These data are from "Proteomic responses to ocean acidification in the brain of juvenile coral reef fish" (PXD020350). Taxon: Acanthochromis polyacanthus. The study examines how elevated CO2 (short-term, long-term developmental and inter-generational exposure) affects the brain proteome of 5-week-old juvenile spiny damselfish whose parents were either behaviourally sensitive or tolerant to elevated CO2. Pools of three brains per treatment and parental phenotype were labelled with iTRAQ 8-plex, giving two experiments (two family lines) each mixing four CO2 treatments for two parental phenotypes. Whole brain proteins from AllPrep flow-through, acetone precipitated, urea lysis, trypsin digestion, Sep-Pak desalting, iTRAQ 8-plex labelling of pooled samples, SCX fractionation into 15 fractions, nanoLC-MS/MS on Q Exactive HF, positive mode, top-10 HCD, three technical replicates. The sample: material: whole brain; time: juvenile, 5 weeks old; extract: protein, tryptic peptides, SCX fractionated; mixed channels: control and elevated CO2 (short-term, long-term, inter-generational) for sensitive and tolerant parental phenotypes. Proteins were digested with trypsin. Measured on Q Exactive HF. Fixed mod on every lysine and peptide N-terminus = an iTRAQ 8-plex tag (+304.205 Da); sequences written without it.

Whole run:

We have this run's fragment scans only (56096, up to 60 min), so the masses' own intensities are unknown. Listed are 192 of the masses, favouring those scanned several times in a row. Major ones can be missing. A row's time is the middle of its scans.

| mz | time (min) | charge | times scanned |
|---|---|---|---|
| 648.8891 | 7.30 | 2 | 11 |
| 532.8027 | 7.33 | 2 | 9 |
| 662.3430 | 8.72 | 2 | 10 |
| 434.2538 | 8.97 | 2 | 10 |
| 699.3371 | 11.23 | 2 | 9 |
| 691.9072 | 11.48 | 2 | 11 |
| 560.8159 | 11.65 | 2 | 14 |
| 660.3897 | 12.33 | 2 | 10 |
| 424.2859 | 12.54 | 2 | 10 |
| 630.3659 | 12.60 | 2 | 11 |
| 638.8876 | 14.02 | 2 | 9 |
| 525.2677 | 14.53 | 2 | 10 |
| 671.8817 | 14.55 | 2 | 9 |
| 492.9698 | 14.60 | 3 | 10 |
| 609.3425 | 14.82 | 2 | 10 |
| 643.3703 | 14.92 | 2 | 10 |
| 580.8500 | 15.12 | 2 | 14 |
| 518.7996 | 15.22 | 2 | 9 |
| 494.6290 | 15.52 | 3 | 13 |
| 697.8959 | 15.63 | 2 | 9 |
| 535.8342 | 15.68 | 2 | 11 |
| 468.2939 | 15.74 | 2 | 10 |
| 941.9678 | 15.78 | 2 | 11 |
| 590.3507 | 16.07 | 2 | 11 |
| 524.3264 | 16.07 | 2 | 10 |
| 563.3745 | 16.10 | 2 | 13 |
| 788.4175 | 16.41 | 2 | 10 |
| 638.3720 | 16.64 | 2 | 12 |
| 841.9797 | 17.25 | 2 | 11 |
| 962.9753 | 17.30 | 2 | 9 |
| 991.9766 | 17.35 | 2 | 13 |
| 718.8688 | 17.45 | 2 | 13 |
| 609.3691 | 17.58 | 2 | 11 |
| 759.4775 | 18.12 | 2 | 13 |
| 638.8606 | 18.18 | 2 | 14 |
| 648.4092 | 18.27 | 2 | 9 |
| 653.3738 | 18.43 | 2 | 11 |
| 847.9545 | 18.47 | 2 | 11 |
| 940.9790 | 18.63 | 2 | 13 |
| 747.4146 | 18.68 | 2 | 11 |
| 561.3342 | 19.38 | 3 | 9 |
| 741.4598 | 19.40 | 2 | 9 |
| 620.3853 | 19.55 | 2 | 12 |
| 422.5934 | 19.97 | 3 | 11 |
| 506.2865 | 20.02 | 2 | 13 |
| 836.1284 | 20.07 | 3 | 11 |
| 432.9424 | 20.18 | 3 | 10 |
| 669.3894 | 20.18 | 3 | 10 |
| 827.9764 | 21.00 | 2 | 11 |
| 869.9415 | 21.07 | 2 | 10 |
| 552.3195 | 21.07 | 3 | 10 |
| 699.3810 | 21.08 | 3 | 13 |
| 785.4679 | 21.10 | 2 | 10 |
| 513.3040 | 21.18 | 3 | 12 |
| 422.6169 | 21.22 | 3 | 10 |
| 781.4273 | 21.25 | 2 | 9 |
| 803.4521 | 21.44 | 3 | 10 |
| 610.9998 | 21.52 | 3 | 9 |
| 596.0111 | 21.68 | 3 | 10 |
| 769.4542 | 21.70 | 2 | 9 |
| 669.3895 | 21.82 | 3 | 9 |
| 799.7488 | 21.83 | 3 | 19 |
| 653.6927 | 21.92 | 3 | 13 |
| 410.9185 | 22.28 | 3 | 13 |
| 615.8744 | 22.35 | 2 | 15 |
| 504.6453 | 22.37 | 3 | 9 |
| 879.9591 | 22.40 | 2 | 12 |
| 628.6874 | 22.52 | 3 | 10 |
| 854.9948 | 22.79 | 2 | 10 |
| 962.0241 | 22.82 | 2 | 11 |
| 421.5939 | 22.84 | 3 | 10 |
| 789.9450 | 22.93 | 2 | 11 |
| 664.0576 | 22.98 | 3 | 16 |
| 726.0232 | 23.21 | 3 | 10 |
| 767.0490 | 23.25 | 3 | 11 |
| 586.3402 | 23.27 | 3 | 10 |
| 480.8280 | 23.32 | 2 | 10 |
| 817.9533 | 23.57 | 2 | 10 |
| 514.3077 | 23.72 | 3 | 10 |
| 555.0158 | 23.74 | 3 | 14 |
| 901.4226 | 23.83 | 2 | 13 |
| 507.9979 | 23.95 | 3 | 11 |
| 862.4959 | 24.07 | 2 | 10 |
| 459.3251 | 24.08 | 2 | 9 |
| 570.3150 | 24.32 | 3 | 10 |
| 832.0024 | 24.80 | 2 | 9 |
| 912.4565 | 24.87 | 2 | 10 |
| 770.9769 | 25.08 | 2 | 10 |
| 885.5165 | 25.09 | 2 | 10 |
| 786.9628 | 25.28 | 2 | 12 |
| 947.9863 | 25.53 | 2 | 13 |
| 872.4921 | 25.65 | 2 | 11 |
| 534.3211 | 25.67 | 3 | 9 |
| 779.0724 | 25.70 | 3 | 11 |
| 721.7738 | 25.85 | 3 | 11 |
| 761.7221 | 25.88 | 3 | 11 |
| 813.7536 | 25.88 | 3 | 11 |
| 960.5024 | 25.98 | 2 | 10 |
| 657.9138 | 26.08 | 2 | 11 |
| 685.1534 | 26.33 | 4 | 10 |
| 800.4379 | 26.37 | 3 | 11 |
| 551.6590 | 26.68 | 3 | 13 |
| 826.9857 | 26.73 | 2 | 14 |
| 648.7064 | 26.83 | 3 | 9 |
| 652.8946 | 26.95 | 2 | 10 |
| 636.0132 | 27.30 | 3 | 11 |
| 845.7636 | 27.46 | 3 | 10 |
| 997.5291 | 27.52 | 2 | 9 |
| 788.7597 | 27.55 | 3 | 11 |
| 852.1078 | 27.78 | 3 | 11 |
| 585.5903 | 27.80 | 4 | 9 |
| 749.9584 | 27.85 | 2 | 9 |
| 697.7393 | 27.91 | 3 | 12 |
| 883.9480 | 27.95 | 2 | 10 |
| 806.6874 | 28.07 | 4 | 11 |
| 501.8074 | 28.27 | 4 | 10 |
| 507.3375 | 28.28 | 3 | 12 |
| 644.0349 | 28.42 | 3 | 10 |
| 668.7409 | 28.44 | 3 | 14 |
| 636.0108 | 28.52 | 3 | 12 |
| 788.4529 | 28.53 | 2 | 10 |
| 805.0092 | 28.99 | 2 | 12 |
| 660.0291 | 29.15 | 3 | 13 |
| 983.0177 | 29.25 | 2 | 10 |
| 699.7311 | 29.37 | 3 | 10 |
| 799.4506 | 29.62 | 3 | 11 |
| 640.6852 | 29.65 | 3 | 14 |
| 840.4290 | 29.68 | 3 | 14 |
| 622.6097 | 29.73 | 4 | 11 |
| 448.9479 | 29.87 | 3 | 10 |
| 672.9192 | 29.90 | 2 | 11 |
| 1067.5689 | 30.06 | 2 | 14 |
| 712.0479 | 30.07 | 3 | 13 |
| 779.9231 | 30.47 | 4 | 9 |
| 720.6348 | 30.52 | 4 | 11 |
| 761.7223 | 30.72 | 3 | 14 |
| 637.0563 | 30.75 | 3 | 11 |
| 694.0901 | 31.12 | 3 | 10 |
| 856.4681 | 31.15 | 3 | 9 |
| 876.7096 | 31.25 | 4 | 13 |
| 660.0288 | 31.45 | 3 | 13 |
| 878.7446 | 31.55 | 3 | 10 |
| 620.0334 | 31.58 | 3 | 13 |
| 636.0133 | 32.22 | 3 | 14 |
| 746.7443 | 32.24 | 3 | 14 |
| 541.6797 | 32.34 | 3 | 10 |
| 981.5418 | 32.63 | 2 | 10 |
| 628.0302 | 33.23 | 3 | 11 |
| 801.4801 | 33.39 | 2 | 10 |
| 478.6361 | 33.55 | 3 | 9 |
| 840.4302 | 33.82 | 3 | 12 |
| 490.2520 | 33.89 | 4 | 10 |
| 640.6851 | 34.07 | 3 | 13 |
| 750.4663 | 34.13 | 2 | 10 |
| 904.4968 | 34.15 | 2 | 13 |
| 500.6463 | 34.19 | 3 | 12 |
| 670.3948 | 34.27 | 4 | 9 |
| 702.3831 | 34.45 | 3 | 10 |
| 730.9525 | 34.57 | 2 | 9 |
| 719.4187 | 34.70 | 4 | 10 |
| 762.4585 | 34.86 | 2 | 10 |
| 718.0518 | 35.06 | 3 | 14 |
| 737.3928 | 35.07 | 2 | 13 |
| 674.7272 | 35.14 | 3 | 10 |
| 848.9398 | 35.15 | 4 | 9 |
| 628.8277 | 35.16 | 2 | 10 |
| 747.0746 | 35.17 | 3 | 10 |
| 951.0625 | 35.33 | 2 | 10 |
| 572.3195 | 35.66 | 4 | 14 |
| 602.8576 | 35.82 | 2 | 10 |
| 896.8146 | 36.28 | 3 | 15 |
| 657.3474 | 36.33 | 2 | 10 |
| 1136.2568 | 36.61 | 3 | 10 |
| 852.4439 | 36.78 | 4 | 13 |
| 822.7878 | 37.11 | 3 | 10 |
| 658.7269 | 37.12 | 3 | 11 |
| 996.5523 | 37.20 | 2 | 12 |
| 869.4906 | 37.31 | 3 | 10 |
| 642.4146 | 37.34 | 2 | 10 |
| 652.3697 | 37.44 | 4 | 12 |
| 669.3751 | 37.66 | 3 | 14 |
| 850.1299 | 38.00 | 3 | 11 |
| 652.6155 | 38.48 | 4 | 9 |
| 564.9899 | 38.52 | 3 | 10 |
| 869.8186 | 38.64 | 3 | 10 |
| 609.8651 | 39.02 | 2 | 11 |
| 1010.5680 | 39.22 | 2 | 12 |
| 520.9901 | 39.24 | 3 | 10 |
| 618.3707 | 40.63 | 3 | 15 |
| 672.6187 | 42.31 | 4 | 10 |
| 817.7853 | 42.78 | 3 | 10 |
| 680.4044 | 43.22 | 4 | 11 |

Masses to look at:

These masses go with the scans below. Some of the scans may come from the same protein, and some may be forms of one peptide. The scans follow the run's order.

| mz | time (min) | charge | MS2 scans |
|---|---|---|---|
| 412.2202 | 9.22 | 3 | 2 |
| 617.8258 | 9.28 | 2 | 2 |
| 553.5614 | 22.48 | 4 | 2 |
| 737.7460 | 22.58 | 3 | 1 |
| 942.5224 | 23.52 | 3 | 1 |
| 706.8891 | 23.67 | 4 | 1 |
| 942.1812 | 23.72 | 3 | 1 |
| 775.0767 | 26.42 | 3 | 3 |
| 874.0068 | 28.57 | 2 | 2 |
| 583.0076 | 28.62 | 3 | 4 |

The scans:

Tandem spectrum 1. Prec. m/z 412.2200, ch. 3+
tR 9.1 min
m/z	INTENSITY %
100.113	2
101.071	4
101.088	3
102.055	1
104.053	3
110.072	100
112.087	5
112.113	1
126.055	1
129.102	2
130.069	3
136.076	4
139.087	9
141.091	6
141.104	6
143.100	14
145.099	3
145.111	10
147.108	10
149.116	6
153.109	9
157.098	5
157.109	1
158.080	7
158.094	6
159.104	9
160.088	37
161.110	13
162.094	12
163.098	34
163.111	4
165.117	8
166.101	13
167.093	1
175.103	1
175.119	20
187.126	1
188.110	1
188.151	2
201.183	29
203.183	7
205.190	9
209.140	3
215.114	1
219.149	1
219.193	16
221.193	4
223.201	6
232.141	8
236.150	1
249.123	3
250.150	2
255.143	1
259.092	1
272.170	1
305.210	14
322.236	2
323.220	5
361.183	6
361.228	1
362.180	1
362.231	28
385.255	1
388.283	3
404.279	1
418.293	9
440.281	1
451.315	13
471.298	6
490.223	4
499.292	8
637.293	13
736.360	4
Proposed sequence: GHVFEEGR (confident)
Matched peaks: y1 +R (175.119), y2 +G (232.141), y3 +E (361.183), y4 +E (490.223), y5 +F (637.293), y6 +V (736.360), b1 +G (362.231), b2 +H (499.292), b2 2+ (250.150), y1-H2O (157.109), y1-NH3 (158.094), y2-NH3 (215.114), a2 (471.298), E immonium (102.055), H immonium (110.072), R-NH3 immonium (112.087), tag ion (305.210)

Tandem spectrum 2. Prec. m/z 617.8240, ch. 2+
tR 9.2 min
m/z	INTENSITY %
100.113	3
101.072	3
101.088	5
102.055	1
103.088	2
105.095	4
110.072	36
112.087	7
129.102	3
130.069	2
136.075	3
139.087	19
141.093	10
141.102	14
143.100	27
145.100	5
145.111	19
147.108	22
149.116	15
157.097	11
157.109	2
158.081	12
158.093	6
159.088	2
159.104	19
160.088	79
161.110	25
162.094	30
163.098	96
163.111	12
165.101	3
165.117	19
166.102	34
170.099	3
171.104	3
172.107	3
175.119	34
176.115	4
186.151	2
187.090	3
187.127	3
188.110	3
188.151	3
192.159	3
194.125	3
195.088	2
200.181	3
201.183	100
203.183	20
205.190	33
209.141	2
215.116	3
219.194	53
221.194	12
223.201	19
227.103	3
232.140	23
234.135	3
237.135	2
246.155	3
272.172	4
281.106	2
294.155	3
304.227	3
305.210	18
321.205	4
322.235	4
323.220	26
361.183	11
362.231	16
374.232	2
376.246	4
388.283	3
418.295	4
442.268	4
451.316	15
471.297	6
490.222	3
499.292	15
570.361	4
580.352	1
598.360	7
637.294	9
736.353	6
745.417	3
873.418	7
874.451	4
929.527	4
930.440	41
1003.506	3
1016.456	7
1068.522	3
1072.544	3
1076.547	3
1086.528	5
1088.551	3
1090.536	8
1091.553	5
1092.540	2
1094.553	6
The same neutral mass as scan 1, in a different charge state and at about the same time. Recurring here: that scan's b1, b2, y1, y2, y3, y4, y5 and y6.
Proposed sequence: GHVFEEGR (confident)
Matched peaks: y1 +R (175.119), y2 +G (232.140), y3 +E (361.183), y4 +E (490.222), y5 +F (637.294), y6 +V (736.353), y7 +H (873.418), b1 +G (362.231), b2 +H (499.292), b3 +V (598.360), b4 +F (745.417), b6 +EE (1003.506), y1-H2O (157.109), y1-NH3 (158.093), y2-NH3 (215.116), b3-H2O (580.352), a2 (471.297), a3 (570.361), E immonium (102.055), H immonium (110.072), R-NH3 immonium (112.087), tag ion (305.210)

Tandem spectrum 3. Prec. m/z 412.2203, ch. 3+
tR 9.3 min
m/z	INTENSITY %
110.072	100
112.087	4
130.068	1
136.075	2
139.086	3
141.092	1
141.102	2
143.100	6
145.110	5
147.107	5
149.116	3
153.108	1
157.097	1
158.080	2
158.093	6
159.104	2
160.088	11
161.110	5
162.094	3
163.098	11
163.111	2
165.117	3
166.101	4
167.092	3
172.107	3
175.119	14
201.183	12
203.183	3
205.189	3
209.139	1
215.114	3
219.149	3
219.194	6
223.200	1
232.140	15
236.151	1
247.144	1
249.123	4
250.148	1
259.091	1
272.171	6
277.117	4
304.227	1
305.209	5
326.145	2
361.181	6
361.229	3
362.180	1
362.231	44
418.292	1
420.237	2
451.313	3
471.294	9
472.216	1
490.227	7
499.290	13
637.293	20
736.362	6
Same precursor as scan 1 and at about the same time. The peaks in common include that scan's b2, b2 2+, y1, y2, y3, y4, y5 and y6.
Proposed sequence: GHVFEEGR (confident)
Matched peaks: y1 +R (175.119), y2 +G (232.140), y3 +E (361.181), y4 +E (490.227), y5 +F (637.293), y6 +V (736.362), b1 +G (362.231), b2 +H (499.290), b2 2+ (250.148), y1-NH3 (158.093), y2-NH3 (215.114), y4-H2O (472.216), a2 (471.294), internal VF-CO (219.149), internal VF (247.144), internal FE-CO (249.123), internal EE (259.091), internal FE (277.117), H immonium (110.072), R-NH3 immonium (112.087), tag ion (305.209)

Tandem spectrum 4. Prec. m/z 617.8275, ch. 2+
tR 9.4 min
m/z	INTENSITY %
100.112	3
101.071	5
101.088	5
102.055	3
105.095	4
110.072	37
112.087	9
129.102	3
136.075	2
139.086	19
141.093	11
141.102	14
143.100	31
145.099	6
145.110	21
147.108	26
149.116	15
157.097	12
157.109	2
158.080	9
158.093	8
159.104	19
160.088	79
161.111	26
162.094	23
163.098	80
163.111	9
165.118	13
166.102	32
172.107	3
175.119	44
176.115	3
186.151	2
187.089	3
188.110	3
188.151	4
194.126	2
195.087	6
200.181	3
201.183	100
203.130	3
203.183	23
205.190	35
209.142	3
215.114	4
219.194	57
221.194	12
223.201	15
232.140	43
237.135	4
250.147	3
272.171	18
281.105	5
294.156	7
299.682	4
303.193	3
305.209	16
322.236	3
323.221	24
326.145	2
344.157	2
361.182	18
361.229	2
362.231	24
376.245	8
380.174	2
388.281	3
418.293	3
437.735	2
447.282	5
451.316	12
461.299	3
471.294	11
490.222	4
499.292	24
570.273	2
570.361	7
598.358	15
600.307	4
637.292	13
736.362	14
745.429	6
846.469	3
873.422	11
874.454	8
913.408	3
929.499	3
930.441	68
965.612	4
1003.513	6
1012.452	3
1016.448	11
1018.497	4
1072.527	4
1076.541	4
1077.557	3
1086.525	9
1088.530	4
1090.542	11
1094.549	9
Same neutral mass as scan 3, at another charge and at about the same time. The peaks in common include scan 3's b1, b2, y1, y2, y3, y4, y5 and y6.
Proposed sequence: GHVFEEGR (confident)
Matched peaks: y1 +R (175.119), y2 +G (232.140), y3 +E (361.182), y4 +E (490.222), y5 +F (637.292), y6 +V (736.362), y7 +H (873.422), b1 +G (362.231), b2 +H (499.292), b3 +V (598.358), b4 +F (745.429), b5 2+ +E (437.735), b6 +E (1003.513), y1-H2O (157.109), y1-NH3 (158.093), y2-NH3 (215.114), y3-NH3 (344.157), a2 (471.294), a3 (570.361), E immonium (102.055), H immonium (110.072), R-NH3 immonium (112.087)

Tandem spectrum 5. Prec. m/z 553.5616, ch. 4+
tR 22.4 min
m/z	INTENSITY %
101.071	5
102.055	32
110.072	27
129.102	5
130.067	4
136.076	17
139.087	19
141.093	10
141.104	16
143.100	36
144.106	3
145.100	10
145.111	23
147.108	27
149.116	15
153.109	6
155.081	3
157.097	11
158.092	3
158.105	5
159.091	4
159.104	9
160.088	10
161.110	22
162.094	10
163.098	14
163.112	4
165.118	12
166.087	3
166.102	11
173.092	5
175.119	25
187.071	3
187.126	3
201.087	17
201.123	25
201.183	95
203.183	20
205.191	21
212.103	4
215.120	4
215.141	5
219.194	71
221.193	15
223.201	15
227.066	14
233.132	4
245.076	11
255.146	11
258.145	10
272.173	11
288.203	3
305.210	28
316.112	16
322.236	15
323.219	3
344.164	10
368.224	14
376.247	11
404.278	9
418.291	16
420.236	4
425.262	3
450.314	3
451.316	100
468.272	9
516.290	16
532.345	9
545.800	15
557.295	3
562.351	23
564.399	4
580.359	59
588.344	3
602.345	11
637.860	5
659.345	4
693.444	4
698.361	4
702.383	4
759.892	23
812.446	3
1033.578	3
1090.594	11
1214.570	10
Proposed sequence: ARPFQEGLAEDIEK (confident)
Matched peaks: y1 +K (451.316), y2 +E (580.359), y3 +I (693.444), b1 +A (376.247), b2 +R (532.345), b6 (1033.578), b7 +G (1090.594), b7 2+ (545.800), b8 2+ +L (602.345), b9 2+ +A (637.860), b10 2+ +E (702.383), b11 2+ +D (759.892), y2-H2O (562.351), internal AED (316.112), Q immonium (101.071), E immonium (102.055), tag ion (305.210)

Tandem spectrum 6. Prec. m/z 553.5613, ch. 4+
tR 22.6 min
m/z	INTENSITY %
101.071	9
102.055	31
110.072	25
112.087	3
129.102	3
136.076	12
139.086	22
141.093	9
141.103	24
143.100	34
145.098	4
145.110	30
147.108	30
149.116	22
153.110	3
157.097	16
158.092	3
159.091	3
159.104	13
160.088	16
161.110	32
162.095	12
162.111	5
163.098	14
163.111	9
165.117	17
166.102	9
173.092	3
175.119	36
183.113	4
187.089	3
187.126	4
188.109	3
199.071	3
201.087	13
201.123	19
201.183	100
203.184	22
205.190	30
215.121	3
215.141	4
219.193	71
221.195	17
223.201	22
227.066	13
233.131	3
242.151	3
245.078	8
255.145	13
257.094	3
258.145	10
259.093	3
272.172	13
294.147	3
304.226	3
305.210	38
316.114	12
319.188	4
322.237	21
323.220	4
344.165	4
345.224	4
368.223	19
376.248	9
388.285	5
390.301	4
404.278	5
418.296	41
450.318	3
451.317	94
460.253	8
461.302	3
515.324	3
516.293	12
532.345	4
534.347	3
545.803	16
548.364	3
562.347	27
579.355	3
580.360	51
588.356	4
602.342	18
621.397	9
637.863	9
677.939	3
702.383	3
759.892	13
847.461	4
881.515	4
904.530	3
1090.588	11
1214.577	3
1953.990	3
The same precursor as scan 5 and at about the same time. Recurring here: scan 5's b7, b7 2+, b8 2+, b9 2+, b10 2+, b11 2+, y1 and y2.
Proposed sequence: ARPFQEGLAEDIEK (confident)
Matched peaks: y1 +K (451.317), y2 +E (580.360), b1 +A (376.248), b2 +R (532.345), b5 +PFQ (904.530), b7 +EG (1090.588), b7 2+ (545.803), b8 2+ +L (602.342), b9 2+ +A (637.863), b10 2+ +E (702.383), b11 2+ +D (759.892), y2-H2O (562.347), y5-H2O 2+ (460.253), b2-NH3 (515.324), internal GLA (242.151), internal AED (316.114), Q immonium (101.071), E immonium (102.055), R-NH3 immonium (112.087), tag ion (305.210)

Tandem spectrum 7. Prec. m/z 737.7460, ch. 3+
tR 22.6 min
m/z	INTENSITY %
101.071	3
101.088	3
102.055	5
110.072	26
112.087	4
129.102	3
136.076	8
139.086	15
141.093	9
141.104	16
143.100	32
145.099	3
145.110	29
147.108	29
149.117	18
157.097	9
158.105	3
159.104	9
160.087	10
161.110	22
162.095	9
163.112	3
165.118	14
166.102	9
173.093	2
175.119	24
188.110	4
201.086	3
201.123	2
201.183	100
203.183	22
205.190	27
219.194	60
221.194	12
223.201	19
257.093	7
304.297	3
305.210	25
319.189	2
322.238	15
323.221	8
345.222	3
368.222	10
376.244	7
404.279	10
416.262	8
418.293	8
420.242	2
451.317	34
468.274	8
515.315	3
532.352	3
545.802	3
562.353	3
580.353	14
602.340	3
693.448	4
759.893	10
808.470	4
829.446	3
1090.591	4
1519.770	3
The same neutral mass as scan 6, at another charge and at about the same time. Recurring here: scan 6's b1, b2, b7, b7 2+, b8 2+, b11 2+, y1 and y2.
Proposed sequence: ARPFQEGLAEDIEK (fairly confident)
Matched peaks: y1 +K (451.317), y2 +E (580.353), y3 +I (693.448), y4 +D (808.470), b1 +A (376.244), b2 +R (532.352), b7 (1090.591), b7 2+ (545.802), b8 2+ +L (602.340), b11 2+ +AED (759.893), y2-H2O (562.353), b2-NH3 (515.315), Q immonium (101.071), E immonium (102.055), R-NH3 immonium (112.087), tag ion (305.210)

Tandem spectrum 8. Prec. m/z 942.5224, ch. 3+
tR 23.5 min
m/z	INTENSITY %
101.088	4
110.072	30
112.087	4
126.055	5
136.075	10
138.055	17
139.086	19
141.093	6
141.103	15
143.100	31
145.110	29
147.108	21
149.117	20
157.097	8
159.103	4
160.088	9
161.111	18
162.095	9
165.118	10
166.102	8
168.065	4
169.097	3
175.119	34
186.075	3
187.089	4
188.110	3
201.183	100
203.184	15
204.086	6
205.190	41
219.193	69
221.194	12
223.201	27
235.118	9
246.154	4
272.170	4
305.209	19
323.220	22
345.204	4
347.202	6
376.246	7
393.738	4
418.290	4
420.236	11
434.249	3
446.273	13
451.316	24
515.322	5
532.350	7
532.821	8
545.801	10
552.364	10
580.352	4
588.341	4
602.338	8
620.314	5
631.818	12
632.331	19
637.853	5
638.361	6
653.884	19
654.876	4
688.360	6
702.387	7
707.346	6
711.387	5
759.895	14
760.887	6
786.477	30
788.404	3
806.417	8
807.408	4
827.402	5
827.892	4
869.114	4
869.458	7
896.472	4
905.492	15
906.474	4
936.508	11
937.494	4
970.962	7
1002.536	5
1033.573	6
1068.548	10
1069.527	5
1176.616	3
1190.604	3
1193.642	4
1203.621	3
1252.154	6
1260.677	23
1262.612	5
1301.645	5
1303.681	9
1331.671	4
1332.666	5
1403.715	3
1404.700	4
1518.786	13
Proposed sequence: ARPFQEGLAEDIEKGEVTAR isolated at M+1 (confident)
Matched peaks: y1 +R (175.119), y2 +A (246.154), y3 +T (347.202), y4 +V (446.273), y6 +GE (632.331), y7 2+ +K (532.821), y9 2+ +IE (653.884), y10 2+ +D (711.387), b1 +A (376.246), b2 +R (532.350), b6 (1033.573), b7 2+ +G (545.801), b8 2+ +L (602.338), b9 2+ +A (637.853), b10 2+ +E (702.387), b11 +D (1518.786), b11 2+ (759.895), y8-H2O 2+ (588.341), b2-NH3 (515.322), precursor-NH3 3+ (936.508), R-NH3 immonium (112.087), tag ion (305.209)

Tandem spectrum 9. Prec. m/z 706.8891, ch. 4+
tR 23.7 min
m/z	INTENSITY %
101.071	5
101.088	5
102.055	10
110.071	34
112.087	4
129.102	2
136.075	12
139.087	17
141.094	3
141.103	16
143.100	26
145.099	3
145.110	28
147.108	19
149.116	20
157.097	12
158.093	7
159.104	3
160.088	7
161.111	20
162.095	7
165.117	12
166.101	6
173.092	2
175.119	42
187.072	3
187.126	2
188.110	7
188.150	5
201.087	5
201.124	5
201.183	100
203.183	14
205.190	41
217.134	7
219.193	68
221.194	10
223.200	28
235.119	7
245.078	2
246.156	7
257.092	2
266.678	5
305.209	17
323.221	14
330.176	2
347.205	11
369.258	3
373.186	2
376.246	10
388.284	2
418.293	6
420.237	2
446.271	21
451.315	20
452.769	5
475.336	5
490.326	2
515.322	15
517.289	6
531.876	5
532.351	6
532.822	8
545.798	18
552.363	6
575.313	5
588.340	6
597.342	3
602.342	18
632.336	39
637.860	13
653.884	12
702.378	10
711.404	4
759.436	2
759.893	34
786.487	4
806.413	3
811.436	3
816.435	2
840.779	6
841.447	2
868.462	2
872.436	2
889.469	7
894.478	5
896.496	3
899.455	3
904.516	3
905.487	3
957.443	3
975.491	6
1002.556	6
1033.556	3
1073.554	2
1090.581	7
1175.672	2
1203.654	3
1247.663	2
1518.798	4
Against scan 5, this peptide measures about 613.31 Da heavier. Recurring here: that scan's b1, b2, b7, b7 2+, b8 2+, b9 2+, b10 2+ and b11 2+.
Proposed sequence: ARPFQEGLAEDIEKGEVTAR (confident)
Matched peaks: y1 +R (175.119), y2 +A (246.156), y3 +T (347.205), y4 +V (446.271), y5 +E (575.313), y6 +G (632.336), y7 2+ +K (532.822), y8 2+ +E (597.342), y9 2+ +I (653.884), y10 2+ +D (711.404), y12 2+ +AE (811.436), y14 2+ +GL (896.496), b1 +A (376.246), b2 +R (532.351), b2 2+ (266.678), b5 2+ +PFQ (452.769), b6 2+ +E (517.289), b7 +G (1090.581), b7 2+ (545.798), b8 2+ +L (602.342), b9 2+ +A (637.860), b10 2+ +E (702.378), b11 +D (1518.798), b11 2+ (759.893), b12 2+ +I (816.435), y1-NH3 (158.093), y3-NH3 (330.176), y8-H2O (1175.672), y8-H2O 2+ (588.340), b2-NH3 (515.322), b4-NH3 (759.436), b7-NH3 (1073.554), b13-NH3 2+ (872.436), internal PFQ (373.186), Q immonium (101.071), E immonium (102.055), R-NH3 immonium (112.087), tag ion (305.209)

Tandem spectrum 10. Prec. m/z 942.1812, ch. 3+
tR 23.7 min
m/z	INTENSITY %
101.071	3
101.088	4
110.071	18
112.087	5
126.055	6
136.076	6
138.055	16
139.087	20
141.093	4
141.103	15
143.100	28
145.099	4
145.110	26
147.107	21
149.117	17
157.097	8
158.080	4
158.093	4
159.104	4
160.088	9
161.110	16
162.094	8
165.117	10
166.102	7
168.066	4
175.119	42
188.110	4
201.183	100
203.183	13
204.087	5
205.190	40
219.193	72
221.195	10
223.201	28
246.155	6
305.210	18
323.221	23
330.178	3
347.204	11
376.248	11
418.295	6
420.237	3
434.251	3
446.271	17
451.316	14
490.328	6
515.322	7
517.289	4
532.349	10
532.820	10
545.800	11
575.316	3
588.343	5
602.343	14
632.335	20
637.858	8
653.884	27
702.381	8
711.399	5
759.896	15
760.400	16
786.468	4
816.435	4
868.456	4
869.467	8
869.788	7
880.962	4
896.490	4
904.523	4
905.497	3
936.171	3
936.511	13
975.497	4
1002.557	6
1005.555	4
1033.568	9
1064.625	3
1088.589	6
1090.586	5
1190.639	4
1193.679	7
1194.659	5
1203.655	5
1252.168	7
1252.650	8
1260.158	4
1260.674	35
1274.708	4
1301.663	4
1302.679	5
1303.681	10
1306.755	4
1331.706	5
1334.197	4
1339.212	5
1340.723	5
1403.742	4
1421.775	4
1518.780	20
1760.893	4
Same neutral mass as scan 9, at another charge and at about the same time. Recurring here: that scan's y3, y4, y5, y6, y7 2+, y9 2+, y10 2+ and y14 2+.
Proposed sequence: ARPFQEGLAEDIEKGEVTAR (confident)
Matched peaks: y1 +R (175.119), y2 +A (246.155), y3 +T (347.204), y4 +V (446.271), y5 +E (575.316), y6 +G (632.335), y7 +K (1064.625), y7 2+ (532.820), y8 +E (1193.679), y9 +I (1306.755), y9 2+ (653.884), y10 +D (1421.775), y10 2+ (711.399), y14 2+ (896.490), b1 +A (376.248), b2 +R (532.349), b5 +PFQ (904.523), b6 +E (1033.568), b6 2+ (517.289), b7 +G (1090.586), b7 2+ (545.800), b8 2+ +L (602.343), b9 +A (1274.708), b9 2+ (637.858), b10 +E (1403.742), b10 2+ (702.381), b11 +D (1518.780), b11 2+ (759.896), b12 2+ +I (816.435), b13 +E (1760.893), b13 2+ (880.962), y1-NH3 (158.093), y3-NH3 (330.178), y8-H2O 2+ (588.343), b2-NH3 (515.322), b14-NH3 2+ (1088.589), precursor-H2O 3+ (936.171), precursor-NH3 3+ (936.511), Q immonium (101.071), R-NH3 immonium (112.087), tag ion (305.210), b11 2+ isotope (760.400)

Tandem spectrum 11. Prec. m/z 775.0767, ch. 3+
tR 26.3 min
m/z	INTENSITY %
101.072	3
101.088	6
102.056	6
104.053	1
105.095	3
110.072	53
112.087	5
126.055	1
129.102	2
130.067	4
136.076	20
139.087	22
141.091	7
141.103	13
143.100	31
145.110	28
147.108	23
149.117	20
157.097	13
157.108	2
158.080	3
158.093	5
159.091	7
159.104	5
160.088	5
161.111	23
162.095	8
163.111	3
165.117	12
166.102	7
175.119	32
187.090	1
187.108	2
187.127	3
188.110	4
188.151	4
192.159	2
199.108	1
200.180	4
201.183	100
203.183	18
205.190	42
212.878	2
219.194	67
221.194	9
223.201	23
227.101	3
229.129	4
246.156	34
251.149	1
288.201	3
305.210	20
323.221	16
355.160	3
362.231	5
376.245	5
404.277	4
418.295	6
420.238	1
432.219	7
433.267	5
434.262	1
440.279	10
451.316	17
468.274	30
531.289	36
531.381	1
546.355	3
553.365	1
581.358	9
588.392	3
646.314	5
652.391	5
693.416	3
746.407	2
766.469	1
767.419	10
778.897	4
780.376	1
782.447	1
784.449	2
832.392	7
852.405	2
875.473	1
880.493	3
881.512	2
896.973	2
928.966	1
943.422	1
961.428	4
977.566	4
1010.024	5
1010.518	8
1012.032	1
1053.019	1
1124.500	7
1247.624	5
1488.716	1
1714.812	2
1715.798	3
Proposed sequence: YLADKYEWDVGEAR (confident)
Matched peaks: y1 +R (175.119), y2 +A (246.156), y4 +GE (432.219), y5 +V (531.289), y6 +D (646.314), y7 +W (832.392), y8 +E (961.428), y9 +Y (1124.500), y10 2+ +K (778.897), b1 +Y (468.274), b2 +L (581.358), b3 +A (652.391), b4 +D (767.419), b7 2+ +KYE (746.407), b9 2+ +WD (896.973), y1-H2O (157.108), y1-NH3 (158.093), y2-NH3 (229.129), y8-H2O (943.422), a1 (440.279), a2 (553.365), E immonium (102.056), R-NH3 immonium (112.087), Y immonium (136.076), W immonium (159.091), tag ion (305.210)

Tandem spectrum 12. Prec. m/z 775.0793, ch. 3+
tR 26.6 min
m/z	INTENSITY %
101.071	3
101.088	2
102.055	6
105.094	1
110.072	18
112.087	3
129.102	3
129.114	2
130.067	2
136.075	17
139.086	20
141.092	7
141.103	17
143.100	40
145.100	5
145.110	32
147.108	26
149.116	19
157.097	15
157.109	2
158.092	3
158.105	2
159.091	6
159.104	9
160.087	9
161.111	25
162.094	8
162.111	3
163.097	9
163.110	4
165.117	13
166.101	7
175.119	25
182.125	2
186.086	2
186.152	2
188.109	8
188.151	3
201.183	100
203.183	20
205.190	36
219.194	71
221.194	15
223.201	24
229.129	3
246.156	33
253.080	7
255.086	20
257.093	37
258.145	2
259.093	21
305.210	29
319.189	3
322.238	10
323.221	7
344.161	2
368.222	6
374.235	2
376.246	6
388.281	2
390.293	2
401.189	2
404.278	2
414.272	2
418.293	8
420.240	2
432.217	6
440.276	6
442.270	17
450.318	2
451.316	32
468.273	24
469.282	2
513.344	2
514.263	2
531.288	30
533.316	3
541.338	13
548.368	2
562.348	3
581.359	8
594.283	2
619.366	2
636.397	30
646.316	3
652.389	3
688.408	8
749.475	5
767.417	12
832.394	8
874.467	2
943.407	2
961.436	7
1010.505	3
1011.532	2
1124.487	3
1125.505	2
Same precursor as scan 11 and at about the same time. The peaks in common include that scan's y1, y2, y4, y5, y6, y7, y8 and y9.
Proposed sequence: YLADKYEWDVGEAR (confident)
Matched peaks: y1 +R (175.119), y2 +A (246.156), y4 +GE (432.217), y5 +V (531.288), y6 +D (646.316), y7 +W (832.394), y8 +E (961.436), y9 +Y (1124.487), b1 +Y (468.273), b2 +L (581.359), b3 +A (652.389), b4 +D (767.417), y1-H2O (157.109), y1-NH3 (158.092), y2-NH3 (229.129), y5-NH3 (514.263), a1 (440.276), E immonium (102.055), R-NH3 immonium (112.087), R immonium (129.114), Y immonium (136.075), W immonium (159.091), tag ion (305.210)

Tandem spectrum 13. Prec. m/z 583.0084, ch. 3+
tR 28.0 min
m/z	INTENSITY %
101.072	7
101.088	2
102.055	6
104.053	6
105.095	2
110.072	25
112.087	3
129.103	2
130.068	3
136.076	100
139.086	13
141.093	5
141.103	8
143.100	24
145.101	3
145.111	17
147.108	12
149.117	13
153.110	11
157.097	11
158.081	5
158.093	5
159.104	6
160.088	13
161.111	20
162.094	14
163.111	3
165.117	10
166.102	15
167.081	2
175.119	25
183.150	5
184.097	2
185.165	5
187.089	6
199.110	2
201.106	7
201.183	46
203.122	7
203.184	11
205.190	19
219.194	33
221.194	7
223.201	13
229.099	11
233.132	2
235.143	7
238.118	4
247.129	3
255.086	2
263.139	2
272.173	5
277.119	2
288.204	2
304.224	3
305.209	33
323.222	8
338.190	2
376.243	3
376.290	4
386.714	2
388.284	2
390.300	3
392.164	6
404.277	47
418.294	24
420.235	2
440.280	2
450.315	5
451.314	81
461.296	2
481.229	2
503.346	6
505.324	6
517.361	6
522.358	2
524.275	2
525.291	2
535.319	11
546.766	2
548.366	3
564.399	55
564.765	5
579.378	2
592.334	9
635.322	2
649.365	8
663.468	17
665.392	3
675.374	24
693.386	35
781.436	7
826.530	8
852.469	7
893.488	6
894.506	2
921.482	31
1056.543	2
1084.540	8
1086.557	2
Proposed sequence: VMGTPMYVIK (confident)
Matched peaks: y1 +K (451.314), y2 +I (564.399), y3 +V (663.468), y4 +Y (826.530), b1 +V (404.277), b2 +M (535.319), b3 +G (592.334), b4 +T (693.386), b6 +PM (921.482), b7 +Y (1084.540), b4-H2O (675.374), a4 (665.392), a6 (893.488), a7 (1056.543), internal PMY (392.164), M immonium (104.053), Y immonium (136.076), tag ion (305.209)

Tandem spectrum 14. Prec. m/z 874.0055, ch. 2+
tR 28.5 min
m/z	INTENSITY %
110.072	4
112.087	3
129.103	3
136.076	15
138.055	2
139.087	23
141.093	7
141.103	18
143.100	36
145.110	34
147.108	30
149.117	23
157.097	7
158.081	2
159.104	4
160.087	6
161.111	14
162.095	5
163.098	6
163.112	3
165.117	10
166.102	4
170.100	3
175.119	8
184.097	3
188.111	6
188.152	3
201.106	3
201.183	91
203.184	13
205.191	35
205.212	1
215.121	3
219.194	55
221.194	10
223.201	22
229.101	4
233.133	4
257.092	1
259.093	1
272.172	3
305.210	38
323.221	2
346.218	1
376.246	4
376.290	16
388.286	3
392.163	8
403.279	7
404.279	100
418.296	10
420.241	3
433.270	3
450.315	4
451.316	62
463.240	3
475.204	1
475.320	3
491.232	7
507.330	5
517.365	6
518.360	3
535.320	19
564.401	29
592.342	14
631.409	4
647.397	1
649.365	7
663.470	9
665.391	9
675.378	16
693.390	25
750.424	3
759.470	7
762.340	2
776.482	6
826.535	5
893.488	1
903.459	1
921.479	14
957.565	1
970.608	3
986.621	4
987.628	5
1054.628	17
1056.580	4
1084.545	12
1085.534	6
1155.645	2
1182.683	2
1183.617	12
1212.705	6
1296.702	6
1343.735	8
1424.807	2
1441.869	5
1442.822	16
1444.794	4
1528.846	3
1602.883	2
Same neutral mass as scan 13, at another charge and at about the same time. The peaks in common include scan 13's b3, b4, b6, b7, y1, y2, y3 and y4.
Proposed sequence: VMGTPMYVIK (confident)
Matched peaks: y1 +K (451.316), y2 +I (564.401), y3 +V (663.470), y4 +Y (826.535), y5 +M (957.565), y6 +P (1054.628), y8 +GT (1212.705), y9 +M (1343.735), b1 +V (404.279), b2 +M (535.320), b3 +G (592.342), b4 +T (693.390), b6 +PM (921.479), b7 +Y (1084.545), b8 +V (1183.617), b9 +I (1296.702), b4-H2O (675.378), b6-H2O (903.459), a1 (376.290), a2 (507.330), a4 (665.391), a6 (893.488), internal PMY (392.163), internal PMYV (491.232), Y immonium (136.076), tag ion (305.210)
Likely co-fragmented peptide: VLNQPLPDLK, charge 2, m/z 873.04; its peaks: b2 (517.365), b3 (631.409), b4 (759.470), y4 (776.482), y6 (986.621)

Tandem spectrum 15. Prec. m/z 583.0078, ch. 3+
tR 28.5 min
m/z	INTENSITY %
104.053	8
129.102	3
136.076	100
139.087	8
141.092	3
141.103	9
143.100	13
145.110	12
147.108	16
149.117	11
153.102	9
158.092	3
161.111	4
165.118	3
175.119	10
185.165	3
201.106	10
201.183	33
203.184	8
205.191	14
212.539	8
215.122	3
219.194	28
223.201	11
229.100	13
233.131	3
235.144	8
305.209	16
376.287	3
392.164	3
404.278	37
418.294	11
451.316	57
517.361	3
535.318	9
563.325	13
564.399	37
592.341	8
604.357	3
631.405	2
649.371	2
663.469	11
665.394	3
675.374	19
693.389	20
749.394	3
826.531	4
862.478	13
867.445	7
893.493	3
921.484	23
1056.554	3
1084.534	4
Same precursor as scan 13. Recurring here: scan 13's b3, b4, b6, b7, y1, y2, y3 and y4.
Proposed sequence: VMGTPMYVIK (confident)
Matched peaks: y1 +K (451.316), y2 +I (564.399), y3 +V (663.469), y4 +Y (826.531), b1 +V (404.278), b2 +M (535.318), b3 +G (592.341), b4 +T (693.389), b6 +PM (921.484), b7 +Y (1084.534), b4-H2O (675.374), a1 (376.287), a4 (665.394), a7 (1056.554), internal PM-CO (201.106), internal PM (229.100), internal PMY (392.164), M immonium (104.053), Y immonium (136.076), tag ion (305.209)

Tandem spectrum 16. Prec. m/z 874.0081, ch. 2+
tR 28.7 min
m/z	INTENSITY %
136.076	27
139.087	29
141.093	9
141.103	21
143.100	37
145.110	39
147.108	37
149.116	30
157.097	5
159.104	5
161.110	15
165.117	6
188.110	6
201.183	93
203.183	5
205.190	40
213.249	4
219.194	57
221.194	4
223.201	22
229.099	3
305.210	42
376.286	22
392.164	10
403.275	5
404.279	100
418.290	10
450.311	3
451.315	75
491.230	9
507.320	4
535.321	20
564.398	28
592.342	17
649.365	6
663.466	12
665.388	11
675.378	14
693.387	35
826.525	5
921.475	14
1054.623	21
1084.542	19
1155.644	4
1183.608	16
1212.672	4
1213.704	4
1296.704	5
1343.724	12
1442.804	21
Same neutral mass as scan 15, at another charge and at about the same time. Recurring here: that scan's b3, b4, b6, b7, y1, y2, y3 and y4.
Proposed sequence: VMGTPMYVIK (confident)
Matched peaks: y1 +K (451.315), y2 +I (564.398), y3 +V (663.466), y4 +Y (826.525), y6 +PM (1054.623), y9 +MGT (1343.724), b1 +V (404.279), b2 +M (535.321), b3 +G (592.342), b4 +T (693.387), b6 +PM (921.475), b7 +Y (1084.542), b8 +V (1183.608), b9 +I (1296.704), b4-H2O (675.378), a1 (376.286), a2 (507.320), a4 (665.388), internal PM (229.099), internal PMY (392.164), internal PMYV (491.230), Y immonium (136.076), tag ion (305.210)

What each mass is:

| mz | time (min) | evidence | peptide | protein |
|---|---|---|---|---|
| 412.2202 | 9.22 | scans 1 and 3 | GHVFEEGR | Eukaryotic translation elongation factor 2 (A0A3Q1G5K9) |
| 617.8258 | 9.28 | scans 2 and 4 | GHVFEEGR | Eukaryotic translation elongation factor 2 (A0A3Q1G5K9) |
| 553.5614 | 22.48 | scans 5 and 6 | ARPFQEGLAEDIEK | Eukaryotic translation elongation factor 2 (A0A3Q1G5K9) |
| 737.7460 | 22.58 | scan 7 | ARPFQEGLAEDIEK | Eukaryotic translation elongation factor 2 (A0A3Q1G5K9) |
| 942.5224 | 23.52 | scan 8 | ARPFQEGLAEDIEKGEVTAR isolated at M+1 | Eukaryotic translation elongation factor 2 (A0A3Q1G5K9) |
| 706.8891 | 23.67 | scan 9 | ARPFQEGLAEDIEKGEVTAR | Eukaryotic translation elongation factor 2 (A0A3Q1G5K9) |
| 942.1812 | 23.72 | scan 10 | ARPFQEGLAEDIEKGEVTAR | Eukaryotic translation elongation factor 2 (A0A3Q1G5K9) |
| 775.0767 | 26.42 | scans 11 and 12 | YLADKYEWDVGEAR | Eukaryotic translation elongation factor 2 (A0A3Q1G5K9) |
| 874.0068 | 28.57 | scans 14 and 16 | VMGTPMYVIK | Eukaryotic translation elongation factor 2 (A0A3Q1G5K9) |
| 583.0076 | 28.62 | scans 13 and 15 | VMGTPMYVIK | Eukaryotic translation elongation factor 2 (A0A3Q1G5K9) |

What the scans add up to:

- Scans 1, 2, 3, 4, 5, 6, 7, 8, 9, 10, 11, 12, 13, 14, 15 and 16: 5 peptides of Eukaryotic translation elongation factor 2 (A0A3Q1G5K9). These scans cover residues 606-625, 634-647 and 768-785 of its 858 residues.